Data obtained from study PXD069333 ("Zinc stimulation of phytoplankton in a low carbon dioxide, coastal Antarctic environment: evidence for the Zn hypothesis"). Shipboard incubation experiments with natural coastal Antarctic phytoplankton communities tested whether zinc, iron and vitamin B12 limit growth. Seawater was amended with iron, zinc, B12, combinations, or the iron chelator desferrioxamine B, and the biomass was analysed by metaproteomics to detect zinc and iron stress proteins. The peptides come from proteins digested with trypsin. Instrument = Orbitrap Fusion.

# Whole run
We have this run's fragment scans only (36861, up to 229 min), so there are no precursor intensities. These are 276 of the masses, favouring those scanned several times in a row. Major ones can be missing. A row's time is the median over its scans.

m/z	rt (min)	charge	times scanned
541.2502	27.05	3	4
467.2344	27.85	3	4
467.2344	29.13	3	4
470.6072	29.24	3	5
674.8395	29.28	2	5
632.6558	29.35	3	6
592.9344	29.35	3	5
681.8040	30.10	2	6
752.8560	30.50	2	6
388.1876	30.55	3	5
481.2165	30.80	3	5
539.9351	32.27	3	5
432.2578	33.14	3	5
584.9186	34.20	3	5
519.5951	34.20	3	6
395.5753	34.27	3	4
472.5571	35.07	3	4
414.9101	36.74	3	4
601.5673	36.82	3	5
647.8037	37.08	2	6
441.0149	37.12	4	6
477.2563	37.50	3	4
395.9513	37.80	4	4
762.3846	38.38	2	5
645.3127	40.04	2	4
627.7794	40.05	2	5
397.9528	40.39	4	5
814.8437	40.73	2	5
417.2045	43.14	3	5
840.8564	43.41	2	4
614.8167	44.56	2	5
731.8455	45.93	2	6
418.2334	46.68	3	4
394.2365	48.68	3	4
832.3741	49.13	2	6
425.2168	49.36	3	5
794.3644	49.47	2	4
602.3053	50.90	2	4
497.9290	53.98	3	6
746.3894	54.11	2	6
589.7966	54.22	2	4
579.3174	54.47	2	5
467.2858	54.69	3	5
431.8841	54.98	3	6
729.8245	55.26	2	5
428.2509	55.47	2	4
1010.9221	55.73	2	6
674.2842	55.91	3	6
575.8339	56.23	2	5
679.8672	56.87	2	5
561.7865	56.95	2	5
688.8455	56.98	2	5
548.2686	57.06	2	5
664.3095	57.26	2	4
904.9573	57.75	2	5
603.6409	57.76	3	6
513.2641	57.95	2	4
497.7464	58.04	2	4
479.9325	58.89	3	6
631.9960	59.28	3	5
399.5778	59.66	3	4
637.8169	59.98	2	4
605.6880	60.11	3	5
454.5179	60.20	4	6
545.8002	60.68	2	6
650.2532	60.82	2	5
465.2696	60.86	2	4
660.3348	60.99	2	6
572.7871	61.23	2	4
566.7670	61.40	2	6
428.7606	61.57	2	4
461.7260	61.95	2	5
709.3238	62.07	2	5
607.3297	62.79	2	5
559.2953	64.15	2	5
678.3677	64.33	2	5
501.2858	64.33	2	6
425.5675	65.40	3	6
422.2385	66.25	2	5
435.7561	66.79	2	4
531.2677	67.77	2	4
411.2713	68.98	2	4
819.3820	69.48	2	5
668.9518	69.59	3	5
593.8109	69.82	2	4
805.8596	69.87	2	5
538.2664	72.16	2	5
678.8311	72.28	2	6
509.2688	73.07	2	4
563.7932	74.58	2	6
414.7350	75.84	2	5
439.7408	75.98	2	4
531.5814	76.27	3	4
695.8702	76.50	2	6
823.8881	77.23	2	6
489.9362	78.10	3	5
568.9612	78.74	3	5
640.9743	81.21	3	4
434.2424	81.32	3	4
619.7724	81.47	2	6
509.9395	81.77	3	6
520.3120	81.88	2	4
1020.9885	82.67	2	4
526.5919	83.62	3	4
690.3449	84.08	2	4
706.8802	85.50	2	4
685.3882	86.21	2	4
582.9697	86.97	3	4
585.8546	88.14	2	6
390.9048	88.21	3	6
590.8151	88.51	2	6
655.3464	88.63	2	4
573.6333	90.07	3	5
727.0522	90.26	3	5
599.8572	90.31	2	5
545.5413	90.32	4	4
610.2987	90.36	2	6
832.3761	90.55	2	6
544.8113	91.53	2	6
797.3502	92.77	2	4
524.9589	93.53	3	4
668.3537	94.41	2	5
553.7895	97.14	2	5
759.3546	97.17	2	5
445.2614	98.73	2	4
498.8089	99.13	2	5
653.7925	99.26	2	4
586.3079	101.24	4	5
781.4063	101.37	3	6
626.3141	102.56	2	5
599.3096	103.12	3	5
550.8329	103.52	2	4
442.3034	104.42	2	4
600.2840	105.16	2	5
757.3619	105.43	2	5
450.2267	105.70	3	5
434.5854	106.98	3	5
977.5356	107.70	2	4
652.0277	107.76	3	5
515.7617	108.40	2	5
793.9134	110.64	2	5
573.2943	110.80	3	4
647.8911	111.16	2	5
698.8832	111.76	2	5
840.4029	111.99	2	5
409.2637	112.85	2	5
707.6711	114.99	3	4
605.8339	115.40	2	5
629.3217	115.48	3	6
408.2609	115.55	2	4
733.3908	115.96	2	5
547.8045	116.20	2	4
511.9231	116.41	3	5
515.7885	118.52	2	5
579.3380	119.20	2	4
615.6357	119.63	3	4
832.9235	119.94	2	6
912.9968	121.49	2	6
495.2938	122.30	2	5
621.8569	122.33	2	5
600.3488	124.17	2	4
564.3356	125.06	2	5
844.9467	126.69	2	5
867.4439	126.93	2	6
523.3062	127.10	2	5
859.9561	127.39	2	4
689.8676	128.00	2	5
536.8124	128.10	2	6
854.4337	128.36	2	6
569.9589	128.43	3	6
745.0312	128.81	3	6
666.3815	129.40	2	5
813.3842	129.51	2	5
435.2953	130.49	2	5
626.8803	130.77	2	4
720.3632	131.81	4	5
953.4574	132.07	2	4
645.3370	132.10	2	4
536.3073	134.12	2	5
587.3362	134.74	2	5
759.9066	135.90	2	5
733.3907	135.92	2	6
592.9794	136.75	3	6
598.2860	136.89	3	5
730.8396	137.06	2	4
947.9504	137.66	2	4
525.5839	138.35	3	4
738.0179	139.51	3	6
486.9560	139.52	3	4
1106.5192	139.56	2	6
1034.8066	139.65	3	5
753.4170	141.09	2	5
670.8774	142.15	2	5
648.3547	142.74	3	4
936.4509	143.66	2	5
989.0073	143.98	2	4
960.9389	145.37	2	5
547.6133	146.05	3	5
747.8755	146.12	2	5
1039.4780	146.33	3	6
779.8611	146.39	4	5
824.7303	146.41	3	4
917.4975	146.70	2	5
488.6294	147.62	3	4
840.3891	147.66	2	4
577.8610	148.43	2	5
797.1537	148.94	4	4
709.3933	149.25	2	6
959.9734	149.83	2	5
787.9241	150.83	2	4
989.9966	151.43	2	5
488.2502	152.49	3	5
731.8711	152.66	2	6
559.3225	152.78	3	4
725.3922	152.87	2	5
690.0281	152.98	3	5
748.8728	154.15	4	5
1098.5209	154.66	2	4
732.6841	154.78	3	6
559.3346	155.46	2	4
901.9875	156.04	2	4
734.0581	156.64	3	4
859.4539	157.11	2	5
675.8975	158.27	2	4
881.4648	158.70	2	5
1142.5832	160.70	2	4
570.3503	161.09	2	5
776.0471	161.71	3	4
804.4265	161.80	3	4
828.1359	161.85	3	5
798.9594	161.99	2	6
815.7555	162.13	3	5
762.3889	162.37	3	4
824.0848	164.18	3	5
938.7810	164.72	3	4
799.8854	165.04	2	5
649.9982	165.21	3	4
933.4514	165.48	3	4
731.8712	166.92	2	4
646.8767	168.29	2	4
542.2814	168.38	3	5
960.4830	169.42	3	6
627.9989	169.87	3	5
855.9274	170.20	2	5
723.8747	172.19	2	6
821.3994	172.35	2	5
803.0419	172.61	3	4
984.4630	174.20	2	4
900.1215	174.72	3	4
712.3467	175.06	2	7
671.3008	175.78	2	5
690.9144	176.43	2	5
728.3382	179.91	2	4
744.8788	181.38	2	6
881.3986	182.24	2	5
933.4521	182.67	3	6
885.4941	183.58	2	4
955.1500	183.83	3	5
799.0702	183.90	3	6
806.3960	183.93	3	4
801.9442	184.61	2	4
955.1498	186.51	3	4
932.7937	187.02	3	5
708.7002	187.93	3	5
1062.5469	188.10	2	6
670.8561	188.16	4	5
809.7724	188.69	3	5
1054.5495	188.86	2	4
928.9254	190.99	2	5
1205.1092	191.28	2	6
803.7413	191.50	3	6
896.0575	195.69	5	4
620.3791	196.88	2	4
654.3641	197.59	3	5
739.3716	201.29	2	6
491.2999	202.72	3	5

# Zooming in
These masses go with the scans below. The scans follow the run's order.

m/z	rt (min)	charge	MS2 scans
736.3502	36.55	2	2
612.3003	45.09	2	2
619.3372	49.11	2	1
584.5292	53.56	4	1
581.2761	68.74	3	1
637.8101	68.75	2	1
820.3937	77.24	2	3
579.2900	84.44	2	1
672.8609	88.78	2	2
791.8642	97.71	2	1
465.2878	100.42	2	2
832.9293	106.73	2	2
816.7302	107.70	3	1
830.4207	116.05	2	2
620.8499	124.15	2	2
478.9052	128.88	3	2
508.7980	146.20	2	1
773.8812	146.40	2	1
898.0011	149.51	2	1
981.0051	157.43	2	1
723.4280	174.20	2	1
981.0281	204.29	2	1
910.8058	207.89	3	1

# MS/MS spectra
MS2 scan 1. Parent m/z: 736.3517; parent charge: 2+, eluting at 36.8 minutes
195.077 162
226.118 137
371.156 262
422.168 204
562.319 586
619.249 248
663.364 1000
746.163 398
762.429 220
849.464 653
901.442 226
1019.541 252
Peptide call: ETGTSM(ox)SVTGTGSLK
Assignment confidence: high
Alternatives: none close
Interpreted peaks: b4-H2O+ (371.16), y6+ (562.32), y7+ (663.36), y8+ (762.43), y9+ (849.46), y11-CH4SO+ (1019.54)

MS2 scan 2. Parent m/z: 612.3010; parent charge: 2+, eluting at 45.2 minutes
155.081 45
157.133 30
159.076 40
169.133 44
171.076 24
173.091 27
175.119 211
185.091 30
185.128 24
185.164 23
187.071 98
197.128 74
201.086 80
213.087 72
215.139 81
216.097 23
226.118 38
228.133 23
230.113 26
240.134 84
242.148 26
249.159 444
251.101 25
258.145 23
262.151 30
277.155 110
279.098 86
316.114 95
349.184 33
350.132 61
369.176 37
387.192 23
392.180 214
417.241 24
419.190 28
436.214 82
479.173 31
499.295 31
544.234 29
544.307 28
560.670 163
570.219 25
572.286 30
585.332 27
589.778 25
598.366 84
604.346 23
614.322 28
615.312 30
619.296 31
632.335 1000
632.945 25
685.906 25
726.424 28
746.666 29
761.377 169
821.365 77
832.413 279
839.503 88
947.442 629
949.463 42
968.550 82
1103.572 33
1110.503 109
Peptide call: LYDAEPVSSSR
Assignment confidence: very high
Alternatives: none close
Interpreted peaks: DA-CO internal (159.08), PV-CO internal (169.13), AE-CO internal (173.09), y1+ (175.12), DA internal (187.07), PV internal (197.13), AE internal (201.09), a2+ (249.16), YD-CO internal (251.10), y2+ (262.15), b2+ (277.16), YD internal (279.10), DAE internal (316.11), y3+ (349.18), YDA internal (350.13), b3+ (392.18), y4-NH3+ (419.19), y4+ (436.21), YDAE internal (479.17), y6-H2O+ (614.32), y6-NH3+ (615.31), y6+ (632.34), y7+ (761.38), y8+ (832.41), y9+ (947.44), y10+ (1110.50)

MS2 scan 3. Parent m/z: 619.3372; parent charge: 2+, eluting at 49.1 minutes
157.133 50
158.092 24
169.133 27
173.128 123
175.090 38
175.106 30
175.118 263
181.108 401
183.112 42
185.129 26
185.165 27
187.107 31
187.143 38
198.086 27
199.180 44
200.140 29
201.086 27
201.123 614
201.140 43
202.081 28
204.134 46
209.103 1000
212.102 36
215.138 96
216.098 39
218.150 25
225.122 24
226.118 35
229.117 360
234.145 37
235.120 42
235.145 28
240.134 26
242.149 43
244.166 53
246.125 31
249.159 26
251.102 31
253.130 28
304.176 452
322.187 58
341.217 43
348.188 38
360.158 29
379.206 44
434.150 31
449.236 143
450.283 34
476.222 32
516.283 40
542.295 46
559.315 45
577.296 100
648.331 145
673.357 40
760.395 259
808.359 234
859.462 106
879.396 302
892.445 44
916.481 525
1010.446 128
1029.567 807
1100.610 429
Peptide call: HALGVSNPSSLR
Assignment confidence: very high
Alternatives: none close
Interpreted peaks: AL-CO internal (157.13), y1-NH3+ (158.09), SL-CO internal (173.13), y1+ (175.12), a2+ (181.11), SL-H2O internal (183.11), AL internal (185.13), VS internal (187.11), SL internal (201.12), SN internal (202.08), b2+ (209.10), NP internal (212.10), ALG internal (242.15), b3-H2O+ (304.18), b3+ (322.19), ALGV internal (341.22), b4+ (379.21), y5-NH3+ (542.30), y5+ (559.32), y6+ (673.36), y7+ (760.40), y8+ (859.46), y9+ (916.48), y10+ (1029.57), y11+ (1100.61)

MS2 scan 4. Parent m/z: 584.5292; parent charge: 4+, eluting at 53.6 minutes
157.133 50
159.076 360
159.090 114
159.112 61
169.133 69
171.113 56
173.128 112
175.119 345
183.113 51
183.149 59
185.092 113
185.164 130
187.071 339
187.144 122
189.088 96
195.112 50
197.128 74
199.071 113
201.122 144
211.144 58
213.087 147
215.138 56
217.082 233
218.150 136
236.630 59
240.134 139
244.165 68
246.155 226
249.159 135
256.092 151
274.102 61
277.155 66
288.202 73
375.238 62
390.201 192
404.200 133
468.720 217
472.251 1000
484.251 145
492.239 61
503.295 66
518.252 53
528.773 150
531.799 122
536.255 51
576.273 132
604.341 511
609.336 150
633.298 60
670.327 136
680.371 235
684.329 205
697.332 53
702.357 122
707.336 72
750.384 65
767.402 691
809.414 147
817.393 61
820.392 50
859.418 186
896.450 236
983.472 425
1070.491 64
Peptide call: RPTEWHEVTEKEEPDPEAR
Assignment confidence: very high
Alternatives: none close
Interpreted peaks: imm W (159.09), y1+ (175.12), y4++ (236.63), y2+ (246.16), b6++ (404.20), b7++ (468.72), y4+ (472.25), b4+ (484.25), b8++ (518.25), b10++ (633.30), b5+ (670.33), y6+ (684.33), b17+++ (697.33), b13-H2O++ (817.39)

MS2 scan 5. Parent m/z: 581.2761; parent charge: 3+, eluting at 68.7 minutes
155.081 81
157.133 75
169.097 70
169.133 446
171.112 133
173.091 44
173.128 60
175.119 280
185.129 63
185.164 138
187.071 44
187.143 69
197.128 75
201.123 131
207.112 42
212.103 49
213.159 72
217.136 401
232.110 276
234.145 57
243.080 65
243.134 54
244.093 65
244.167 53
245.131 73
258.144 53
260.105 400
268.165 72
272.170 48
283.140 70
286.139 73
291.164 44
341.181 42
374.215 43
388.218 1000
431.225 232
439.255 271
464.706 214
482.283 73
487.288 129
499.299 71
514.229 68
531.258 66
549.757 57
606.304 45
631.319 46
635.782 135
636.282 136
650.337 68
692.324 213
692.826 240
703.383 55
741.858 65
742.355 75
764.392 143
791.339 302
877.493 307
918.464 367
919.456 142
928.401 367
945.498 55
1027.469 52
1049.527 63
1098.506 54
Peptide call: VC(cam)VLGDAVHC(cam)EQAQR
Assignment confidence: very high
Alternatives: none close
Interpreted peaks: y1+ (175.12), a2+ (232.11), GDA internal (244.09), b2+ (260.11), LGD internal (286.14), y3+ (374.22), y7++ (464.71), y9++ (549.76), y5+ (631.32), y11++ (635.78), y11++ isotope (636.28), y12++ (692.32), y12++ isotope (692.83), y13++ (741.86), y13++ isotope (742.36), y6+ (791.34), y7+ (928.40), y8+ (1027.47), y9+ (1098.51)
Probable co-eluting peptide: IMGPNYVPGSK, charge 2, m/z 581.80; its peaks: y2+ (234.15), b2+ (245.13), y3+ (291.16), y4+ (388.22), y5+ (487.29), y7+ (764.39), y9+ (918.46)

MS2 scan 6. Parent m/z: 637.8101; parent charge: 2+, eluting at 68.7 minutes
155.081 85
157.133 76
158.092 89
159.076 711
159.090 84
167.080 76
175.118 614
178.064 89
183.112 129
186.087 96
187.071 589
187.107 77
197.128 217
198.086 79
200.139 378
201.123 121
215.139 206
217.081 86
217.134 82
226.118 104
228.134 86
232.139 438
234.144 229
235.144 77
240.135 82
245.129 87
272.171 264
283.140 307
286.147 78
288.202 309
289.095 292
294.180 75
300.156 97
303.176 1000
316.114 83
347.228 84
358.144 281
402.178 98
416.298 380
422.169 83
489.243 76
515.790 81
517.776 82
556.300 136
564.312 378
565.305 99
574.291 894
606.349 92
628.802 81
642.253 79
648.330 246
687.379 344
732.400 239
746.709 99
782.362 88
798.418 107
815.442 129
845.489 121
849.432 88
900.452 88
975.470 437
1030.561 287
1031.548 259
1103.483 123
Peptide call: ADIC(cam)QLGVDQR
Assignment confidence: high
Alternatives: none close
Interpreted peaks: y1-NH3+ (158.09), a2+ (159.08), y1+ (175.12), b2+ (187.07), y2-NH3+ (286.15), b3+ (300.16), y2+ (303.18), IC(cam)Q internal (402.18), y5+ (574.29), p-H2O++ (628.80), y6+ (687.38), y7-NH3+ (798.42), y7+ (815.44), y8+ (975.47)

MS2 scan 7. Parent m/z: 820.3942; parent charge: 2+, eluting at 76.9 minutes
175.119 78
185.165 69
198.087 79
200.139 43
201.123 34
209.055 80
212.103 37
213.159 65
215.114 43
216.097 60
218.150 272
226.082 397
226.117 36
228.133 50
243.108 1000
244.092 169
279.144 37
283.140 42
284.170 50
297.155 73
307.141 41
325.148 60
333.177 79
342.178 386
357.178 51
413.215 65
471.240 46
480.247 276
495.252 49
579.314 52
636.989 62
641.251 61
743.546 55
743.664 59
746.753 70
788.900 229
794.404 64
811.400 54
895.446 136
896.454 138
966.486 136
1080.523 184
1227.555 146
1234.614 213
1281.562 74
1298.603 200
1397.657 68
Peptide call: NQVAM(ox)NATNTVFDAK
Assignment confidence: moderate
Alternatives: none close
Interpreted peaks: TN-H2O internal (198.09), y2-H2O+ (200.14), y2-NH3+ (201.12), a2+ (215.11), TN internal (216.10), y2+ (218.15), b2-NH3+ (226.08), QV internal (228.13), b2+ (243.11), b3-NH3+ (325.15), y3+ (333.18), b3+ (342.18), b4+ (413.22), y4+ (480.25), y5+ (579.31), y7+ (794.40), y8+ (895.45), y8+ isotope (896.45), y9+ (966.49), y10+ (1080.52), y11+ (1227.56), y12-NH3+ (1281.56), y12+ (1298.60), y13+ (1397.66)

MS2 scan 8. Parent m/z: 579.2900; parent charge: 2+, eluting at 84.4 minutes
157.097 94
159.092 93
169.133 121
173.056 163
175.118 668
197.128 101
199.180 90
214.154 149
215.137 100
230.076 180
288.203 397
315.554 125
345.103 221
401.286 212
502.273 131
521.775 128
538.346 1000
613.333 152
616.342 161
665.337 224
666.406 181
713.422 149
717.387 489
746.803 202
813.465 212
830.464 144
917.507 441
Peptide call: DGGDFQHILR
Assignment confidence: very high
Alternatives: none close
Interpreted peaks: b2+ (173.06), y1+ (175.12), b3+ (230.08), y2+ (288.20), b4+ (345.10), y3+ (401.29), y9++ (521.78), y4+ (538.35), y5+ (666.41), y6+ (813.47)

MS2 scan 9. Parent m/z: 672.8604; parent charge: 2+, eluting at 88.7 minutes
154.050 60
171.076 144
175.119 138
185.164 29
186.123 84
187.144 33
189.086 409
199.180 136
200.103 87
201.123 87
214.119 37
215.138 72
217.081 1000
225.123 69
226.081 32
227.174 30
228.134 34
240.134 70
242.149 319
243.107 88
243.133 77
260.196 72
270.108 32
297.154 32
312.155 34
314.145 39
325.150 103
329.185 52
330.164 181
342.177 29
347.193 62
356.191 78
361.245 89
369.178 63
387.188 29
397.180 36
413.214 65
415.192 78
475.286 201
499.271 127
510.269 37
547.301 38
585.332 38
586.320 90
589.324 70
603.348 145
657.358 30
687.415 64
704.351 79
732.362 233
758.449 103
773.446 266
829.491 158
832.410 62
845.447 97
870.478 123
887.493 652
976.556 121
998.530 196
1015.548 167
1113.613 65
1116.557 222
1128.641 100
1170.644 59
Peptide call: SELQNVAQNTLK
Assignment confidence: very high
Alternatives: none close
Interpreted peaks: NV-CO internal (186.12), TL-CO internal (187.14), a2+ (189.09), AQ internal (200.10), NV internal (214.12), TL internal (215.14), b2+ (217.08), EL-H2O internal (225.12), LQ internal (242.15), QN internal (243.11), EL internal (243.13), y2+ (260.20), b3-H2O+ (312.16), AQN internal (314.15), y6-NH3++ (329.19), b3+ (330.16), QNV internal (342.18), LQN internal (356.19), y3+ (361.25), QNVA internal (413.21), AQNT internal (415.19), y4+ (475.29), y9-H2O++ (499.27), y5-H2O+ (585.33), y5-NH3+ (586.32), y5+ (603.35), y6-NH3+ (657.36), y7+ (773.45), y8-NH3+ (870.48), y8+ (887.49), y9-NH3+ (998.53), y9+ (1015.55), y10+ (1128.64)
Probable co-eluting peptide: TDAQC(cam)AEAGHFAAGTIIQR, charge 3, m/z 672.99; its peaks: y1+ (175.12), y6+ (687.42), y7+ (758.45), y8+ (829.49), y9+ (976.56), y10+ (1113.61)

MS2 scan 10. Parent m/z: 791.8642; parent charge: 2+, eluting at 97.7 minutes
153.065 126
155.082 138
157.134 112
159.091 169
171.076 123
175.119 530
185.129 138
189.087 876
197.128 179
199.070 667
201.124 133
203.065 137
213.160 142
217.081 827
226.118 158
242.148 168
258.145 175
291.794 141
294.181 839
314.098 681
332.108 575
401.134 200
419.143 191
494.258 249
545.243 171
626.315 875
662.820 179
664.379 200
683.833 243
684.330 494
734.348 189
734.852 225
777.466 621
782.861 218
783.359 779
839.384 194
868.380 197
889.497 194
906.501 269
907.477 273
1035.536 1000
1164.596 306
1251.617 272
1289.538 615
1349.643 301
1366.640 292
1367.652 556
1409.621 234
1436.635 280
Peptide call: DTDSEEELKE(me)AFR
Assignment confidence: low
Alternatives: DTDSEEELK(me)EAFR (very low)
Interpreted peaks for the first candidate: y1+ (175.12), a2+ (189.09), b2-H2O+ (199.07), DS internal (203.07), b2+ (217.08), b3-H2O+ (314.10), b3+ (332.11), b4-H2O+ (401.13), b4+ (419.14), y10++ (626.32), y5+ (664.38), y11++ (683.83), y12++ (734.35), y12++ isotope (734.85), y6+ (777.47), p-H2O++ (782.86), p-NH3++ (783.36), y7+ (906.50), y8+ (1035.54), y9+ (1164.60), y10+ (1251.62), y11-NH3+ (1349.64), y11+ (1366.64)

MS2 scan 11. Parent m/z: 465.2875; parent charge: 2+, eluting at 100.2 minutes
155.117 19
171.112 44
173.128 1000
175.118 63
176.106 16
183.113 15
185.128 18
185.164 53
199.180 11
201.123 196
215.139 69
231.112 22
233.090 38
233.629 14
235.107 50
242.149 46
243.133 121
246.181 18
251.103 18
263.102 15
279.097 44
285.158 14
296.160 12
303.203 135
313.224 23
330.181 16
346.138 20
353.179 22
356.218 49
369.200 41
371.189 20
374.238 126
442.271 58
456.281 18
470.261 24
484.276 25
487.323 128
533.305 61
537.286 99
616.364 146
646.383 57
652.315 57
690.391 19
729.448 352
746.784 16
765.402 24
Peptide call: TVLELAGVK
Assignment confidence: high
Alternatives: none close
Interpreted peaks: a2+ (173.13), b2-H2O+ (183.11), LA internal (185.13), b2+ (201.12), LE-CO internal (215.14), LAG internal (242.15), LE internal (243.13), y2+ (246.18), y3+ (303.20), LEL internal (356.22), ELAG internal (371.19), y4+ (374.24), p-H2O++ (456.28), y5+ (487.32), y6+ (616.36), y7+ (729.45)

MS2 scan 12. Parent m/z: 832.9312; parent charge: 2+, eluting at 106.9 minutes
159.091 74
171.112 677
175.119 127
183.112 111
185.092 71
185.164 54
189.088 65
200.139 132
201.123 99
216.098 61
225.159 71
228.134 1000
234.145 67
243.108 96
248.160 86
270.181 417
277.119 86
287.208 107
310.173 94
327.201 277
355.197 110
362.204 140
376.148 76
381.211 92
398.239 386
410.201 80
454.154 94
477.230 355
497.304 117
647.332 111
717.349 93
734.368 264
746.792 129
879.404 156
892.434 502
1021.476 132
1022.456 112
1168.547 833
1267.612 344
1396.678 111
Peptide call: AVVQVFEGTSGIDNTK
Assignment confidence: very high
Alternatives: none close
Interpreted peaks: b2+ (171.11), TS internal (189.09), VQ-CO internal (200.14), NT internal (216.10), VQ internal (228.13), y2+ (248.16), b3+ (270.18), FE internal (277.12), VVQ internal (327.20), y3+ (362.20), b4-NH3+ (381.21), b4+ (398.24), y4+ (477.23), b5+ (497.30), y6+ (647.33), y7+ (734.37), y9+ (892.43), y10+ (1021.48), y11+ (1168.55), y12+ (1267.61)

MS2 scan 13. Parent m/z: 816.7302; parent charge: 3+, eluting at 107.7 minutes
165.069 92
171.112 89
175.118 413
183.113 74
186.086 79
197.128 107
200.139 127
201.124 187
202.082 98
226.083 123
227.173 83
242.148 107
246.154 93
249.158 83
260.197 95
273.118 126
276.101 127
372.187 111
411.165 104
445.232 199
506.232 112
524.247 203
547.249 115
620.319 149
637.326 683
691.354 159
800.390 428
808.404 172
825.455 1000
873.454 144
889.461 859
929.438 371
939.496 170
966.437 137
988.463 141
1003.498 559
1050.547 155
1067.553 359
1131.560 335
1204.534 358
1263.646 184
Peptide call: DGHTLLYEM(ox)QIQNPTANM(ox)IAR
Assignment confidence: very high
Alternatives: none close
Interpreted peaks: y1+ (175.12), AN internal (186.09), LL internal (227.17), QI internal (242.15), y2+ (246.15), M(ox)Q internal (276.10), b4+ (411.17), y8++ (445.23), b5-H2O+ (506.23), b5+ (524.25), y5+ (620.32), b6+ (637.33), y6+ (691.35), b7+ (800.39), y8-CH4SO+ (825.46), y8+ (889.46), b8+ (929.44), y9-CH4SO+ (939.50), y9+ (1003.50), y10-CH4SO+ (1067.55), y10+ (1131.56), b10+ (1204.53)

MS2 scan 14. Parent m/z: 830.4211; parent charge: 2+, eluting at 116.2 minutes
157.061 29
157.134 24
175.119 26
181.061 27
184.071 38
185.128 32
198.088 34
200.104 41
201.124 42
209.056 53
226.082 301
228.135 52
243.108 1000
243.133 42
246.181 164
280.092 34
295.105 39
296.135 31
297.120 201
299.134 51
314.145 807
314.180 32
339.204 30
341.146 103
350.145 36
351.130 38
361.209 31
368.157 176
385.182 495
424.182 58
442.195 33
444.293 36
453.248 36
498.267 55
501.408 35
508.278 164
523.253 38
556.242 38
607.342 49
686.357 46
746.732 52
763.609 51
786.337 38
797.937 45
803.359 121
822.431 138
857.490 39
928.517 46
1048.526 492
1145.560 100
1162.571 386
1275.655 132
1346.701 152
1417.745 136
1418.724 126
Peptide call: NQAAINPENTVFDVK
Assignment confidence: very high
Alternatives: none close
Interpreted peaks: AI-CO internal (157.13), AI internal (185.13), QA internal (200.10), TV internal (201.12), b2-NH3+ (226.08), IN internal (228.14), b2+ (243.11), y2+ (246.18), b3-H2O+ (296.14), b3-NH3+ (297.12), b3+ (314.15), NPE internal (341.15), y3+ (361.21), b4-NH3+ (368.16), b4+ (385.18), PENT internal (442.20), b5+ (498.27), y4+ (508.28), y5+ (607.34), y7+ (822.43), y9+ (1048.53), y10+ (1162.57), y11+ (1275.66), y12+ (1346.70), y13+ (1417.75)

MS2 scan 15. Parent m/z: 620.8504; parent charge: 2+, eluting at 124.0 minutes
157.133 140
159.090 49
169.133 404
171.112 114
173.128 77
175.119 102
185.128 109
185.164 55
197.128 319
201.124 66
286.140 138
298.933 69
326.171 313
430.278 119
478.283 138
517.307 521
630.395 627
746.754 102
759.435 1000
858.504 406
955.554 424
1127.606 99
Peptide call: LGDPVELSALAR
Assignment confidence: very high
Alternatives: none close
Interpreted peaks: AL-CO internal (157.13), PV-CO internal (169.13), b2+ (171.11), LS-CO internal (173.13), y1+ (175.12), AL internal (185.13), PV internal (197.13), LS internal (201.12), b3+ (286.14), PVE internal (326.17), y4+ (430.28), y9++ (478.28), y5+ (517.31), y6+ (630.40), y7+ (759.44), y8+ (858.50), y9+ (955.55), y11+ (1127.61)

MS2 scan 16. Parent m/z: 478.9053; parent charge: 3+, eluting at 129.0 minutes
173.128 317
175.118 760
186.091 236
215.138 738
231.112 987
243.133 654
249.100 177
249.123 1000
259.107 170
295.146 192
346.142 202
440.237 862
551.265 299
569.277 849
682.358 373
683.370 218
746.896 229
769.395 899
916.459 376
Peptide call: EFLEFSLEQHR
Assignment confidence: very high
Alternatives: none close
Interpreted peaks: y1+ (175.12), LE-CO internal (215.14), LE internal (243.13), a2+ (249.12), b2-H2O+ (259.11), y2-NH3+ (295.15), y3+ (440.24), y4-H2O+ (551.27), y4+ (569.28), y5+ (682.36), y6+ (769.40), y7+ (916.46)

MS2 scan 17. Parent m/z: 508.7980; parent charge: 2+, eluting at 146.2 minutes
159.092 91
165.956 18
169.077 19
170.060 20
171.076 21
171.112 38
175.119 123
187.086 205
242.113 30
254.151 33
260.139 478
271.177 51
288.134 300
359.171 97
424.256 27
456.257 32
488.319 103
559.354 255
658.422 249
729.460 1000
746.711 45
Peptide call: TWAVASILR
Assignment confidence: very high
Alternatives: none close
Interpreted peaks: imm W (159.09), AV internal (171.11), y1+ (175.12), a2+ (260.14), y2-NH3+ (271.18), b2+ (288.13), b3+ (359.17), y4+ (488.32), y5+ (559.35), y6+ (658.42), y7+ (729.46)

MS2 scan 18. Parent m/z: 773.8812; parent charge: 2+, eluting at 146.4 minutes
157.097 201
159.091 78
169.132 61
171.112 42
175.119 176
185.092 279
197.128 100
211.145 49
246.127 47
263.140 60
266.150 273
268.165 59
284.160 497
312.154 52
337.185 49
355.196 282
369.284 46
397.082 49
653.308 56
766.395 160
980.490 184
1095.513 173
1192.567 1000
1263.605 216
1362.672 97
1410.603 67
Peptide call: SPVAPDVDLEFMAR
Assignment confidence: very high
Alternatives: none close
Interpreted peaks: a2+ (157.10), PV-CO internal (169.13), VA internal (171.11), y1+ (175.12), b2+ (185.09), PV internal (197.13), b3-H2O+ (266.15), PVA internal (268.17), b3+ (284.16), PDV internal (312.15), b4-H2O+ (337.19), b4+ (355.20), y5+ (653.31), y6+ (766.40), y8+ (980.49), y9+ (1095.51), y10+ (1192.57), y11+ (1263.61), y12+ (1362.67)

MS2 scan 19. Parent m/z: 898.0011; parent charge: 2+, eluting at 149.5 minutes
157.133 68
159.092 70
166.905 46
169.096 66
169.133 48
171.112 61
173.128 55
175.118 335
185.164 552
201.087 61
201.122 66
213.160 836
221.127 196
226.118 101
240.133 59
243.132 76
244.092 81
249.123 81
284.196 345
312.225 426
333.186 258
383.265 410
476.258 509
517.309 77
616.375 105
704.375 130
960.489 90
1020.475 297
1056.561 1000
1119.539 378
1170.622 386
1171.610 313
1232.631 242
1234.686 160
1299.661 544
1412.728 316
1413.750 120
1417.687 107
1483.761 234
Peptide call: VIVAIENPEDVVAISAR
Assignment confidence: very high
Alternatives: none close
Interpreted peaks: VA internal (171.11), IS-CO internal (173.13), y1+ (175.12), a2+ (185.16), IS internal (201.12), b2+ (213.16), IE internal (243.13), EN internal (244.09), IVA internal (284.20), b3+ (312.23), y3+ (333.19), b4+ (383.27), y5+ (517.31), y6+ (616.38), y10+ (1056.56), y11+ (1170.62), y12+ (1299.66), y13+ (1412.73), y14+ (1483.76)

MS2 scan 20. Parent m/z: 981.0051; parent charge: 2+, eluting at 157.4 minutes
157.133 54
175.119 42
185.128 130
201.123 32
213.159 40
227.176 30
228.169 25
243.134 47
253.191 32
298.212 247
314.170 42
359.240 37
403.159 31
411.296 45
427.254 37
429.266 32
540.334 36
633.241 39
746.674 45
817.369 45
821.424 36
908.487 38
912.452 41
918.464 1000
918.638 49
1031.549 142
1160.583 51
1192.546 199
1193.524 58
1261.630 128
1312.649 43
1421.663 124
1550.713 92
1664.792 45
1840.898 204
Peptide call: AIILEC(cam)TELPPYSDALR
Assignment confidence: very high
Alternatives: none close
Interpreted peaks: a2+ (157.13), y1+ (175.12), b2+ (185.13), II internal (227.18), LE internal (243.13), b3+ (298.21), y3+ (359.24), b4+ (411.30), b5+ (540.33), y7+ (821.42), b8-H2O+ (912.45), y8+ (918.46), y9+ (1031.55), y10+ (1160.58), y11+ (1261.63), y12+ (1421.66), y13+ (1550.71)

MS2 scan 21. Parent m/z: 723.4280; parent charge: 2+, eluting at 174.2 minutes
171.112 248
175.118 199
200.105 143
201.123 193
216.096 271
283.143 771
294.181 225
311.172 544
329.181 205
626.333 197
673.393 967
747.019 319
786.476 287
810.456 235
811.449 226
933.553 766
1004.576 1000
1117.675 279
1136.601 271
Peptide call: ISQLAFLGNIITR
Assignment confidence: very high
Alternatives: none close
Interpreted peaks: LG internal (171.11), y1+ (175.12), b2+ (201.12), SQ internal (216.10), b3-H2O+ (311.17), b3+ (329.18), y6+ (673.39), y7+ (786.48), y8+ (933.55), y9+ (1004.58), y10+ (1117.68)

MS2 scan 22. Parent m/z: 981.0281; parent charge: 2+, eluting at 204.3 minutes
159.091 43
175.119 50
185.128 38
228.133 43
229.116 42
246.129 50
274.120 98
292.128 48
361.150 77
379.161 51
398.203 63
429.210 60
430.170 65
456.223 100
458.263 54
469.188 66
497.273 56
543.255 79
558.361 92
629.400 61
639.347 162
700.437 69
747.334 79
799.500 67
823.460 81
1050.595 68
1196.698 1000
Peptide call: GSFSLC(cam)IPGGSVVAALANLK
Assignment confidence: high
Alternatives: none close
Interpreted peaks: AL internal (185.13), NL internal (228.13), b3-H2O+ (274.12), b3+ (292.13), b4-H2O+ (361.15), b4+ (379.16), PGGSV internal (398.20), PGGSVV internal (497.27), y5+ (558.36), y6+ (629.40), y7+ (700.44), y8+ (799.50), y13+ (1196.70)

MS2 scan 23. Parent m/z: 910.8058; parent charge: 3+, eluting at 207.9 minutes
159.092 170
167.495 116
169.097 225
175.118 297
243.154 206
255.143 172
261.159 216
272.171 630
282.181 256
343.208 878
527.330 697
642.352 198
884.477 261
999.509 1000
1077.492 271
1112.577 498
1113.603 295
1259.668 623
Peptide call: TAFDKAEENAPAIIFIDEIDAIAPR
Assignment confidence: high
Alternatives: none close
Interpreted peaks: AP internal (169.10), y1+ (175.12), y2-NH3+ (255.14), IF internal (261.16), y2+ (272.17), PAI internal (282.18), y3+ (343.21), y5+ (527.33), y6+ (642.35), y8+ (884.48), y9+ (999.51), b10+ (1077.49), y10+ (1112.58), y11+ (1259.67)

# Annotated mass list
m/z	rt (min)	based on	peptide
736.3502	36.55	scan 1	ETGTSM(ox)SVTGTGSLK
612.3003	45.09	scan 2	LYDAEPVSSSR
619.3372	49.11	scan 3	HALGVSNPSSLR
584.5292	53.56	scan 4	RPTEWHEVTEKEEPDPEAR
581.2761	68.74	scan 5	VC(cam)VLGDAVHC(cam)EQAQR
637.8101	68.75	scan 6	ADIC(cam)QLGVDQR
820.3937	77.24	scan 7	NQVAM(ox)NATNTVFDAK (uncertain)
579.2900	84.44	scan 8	DGGDFQHILR
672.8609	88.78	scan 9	SELQNVAQNTLK
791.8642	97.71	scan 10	DTDSEEELKE(me)AFR (site uncertain)
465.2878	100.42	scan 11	TVLELAGVK
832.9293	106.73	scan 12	AVVQVFEGTSGIDNTK
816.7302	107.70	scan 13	DGHTLLYEM(ox)QIQNPTANM(ox)IAR
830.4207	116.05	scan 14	NQAAINPENTVFDVK
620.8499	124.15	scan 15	LGDPVELSALAR
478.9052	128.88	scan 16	EFLEFSLEQHR
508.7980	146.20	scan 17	TWAVASILR
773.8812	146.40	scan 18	SPVAPDVDLEFMAR
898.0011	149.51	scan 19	VIVAIENPEDVVAISAR
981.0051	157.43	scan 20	AIILEC(cam)TELPPYSDALR
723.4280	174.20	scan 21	ISQLAFLGNIITR
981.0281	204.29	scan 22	GSFSLC(cam)IPGGSVVAALANLK
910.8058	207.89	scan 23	TAFDKAEENAPAIIFIDEIDAIAPR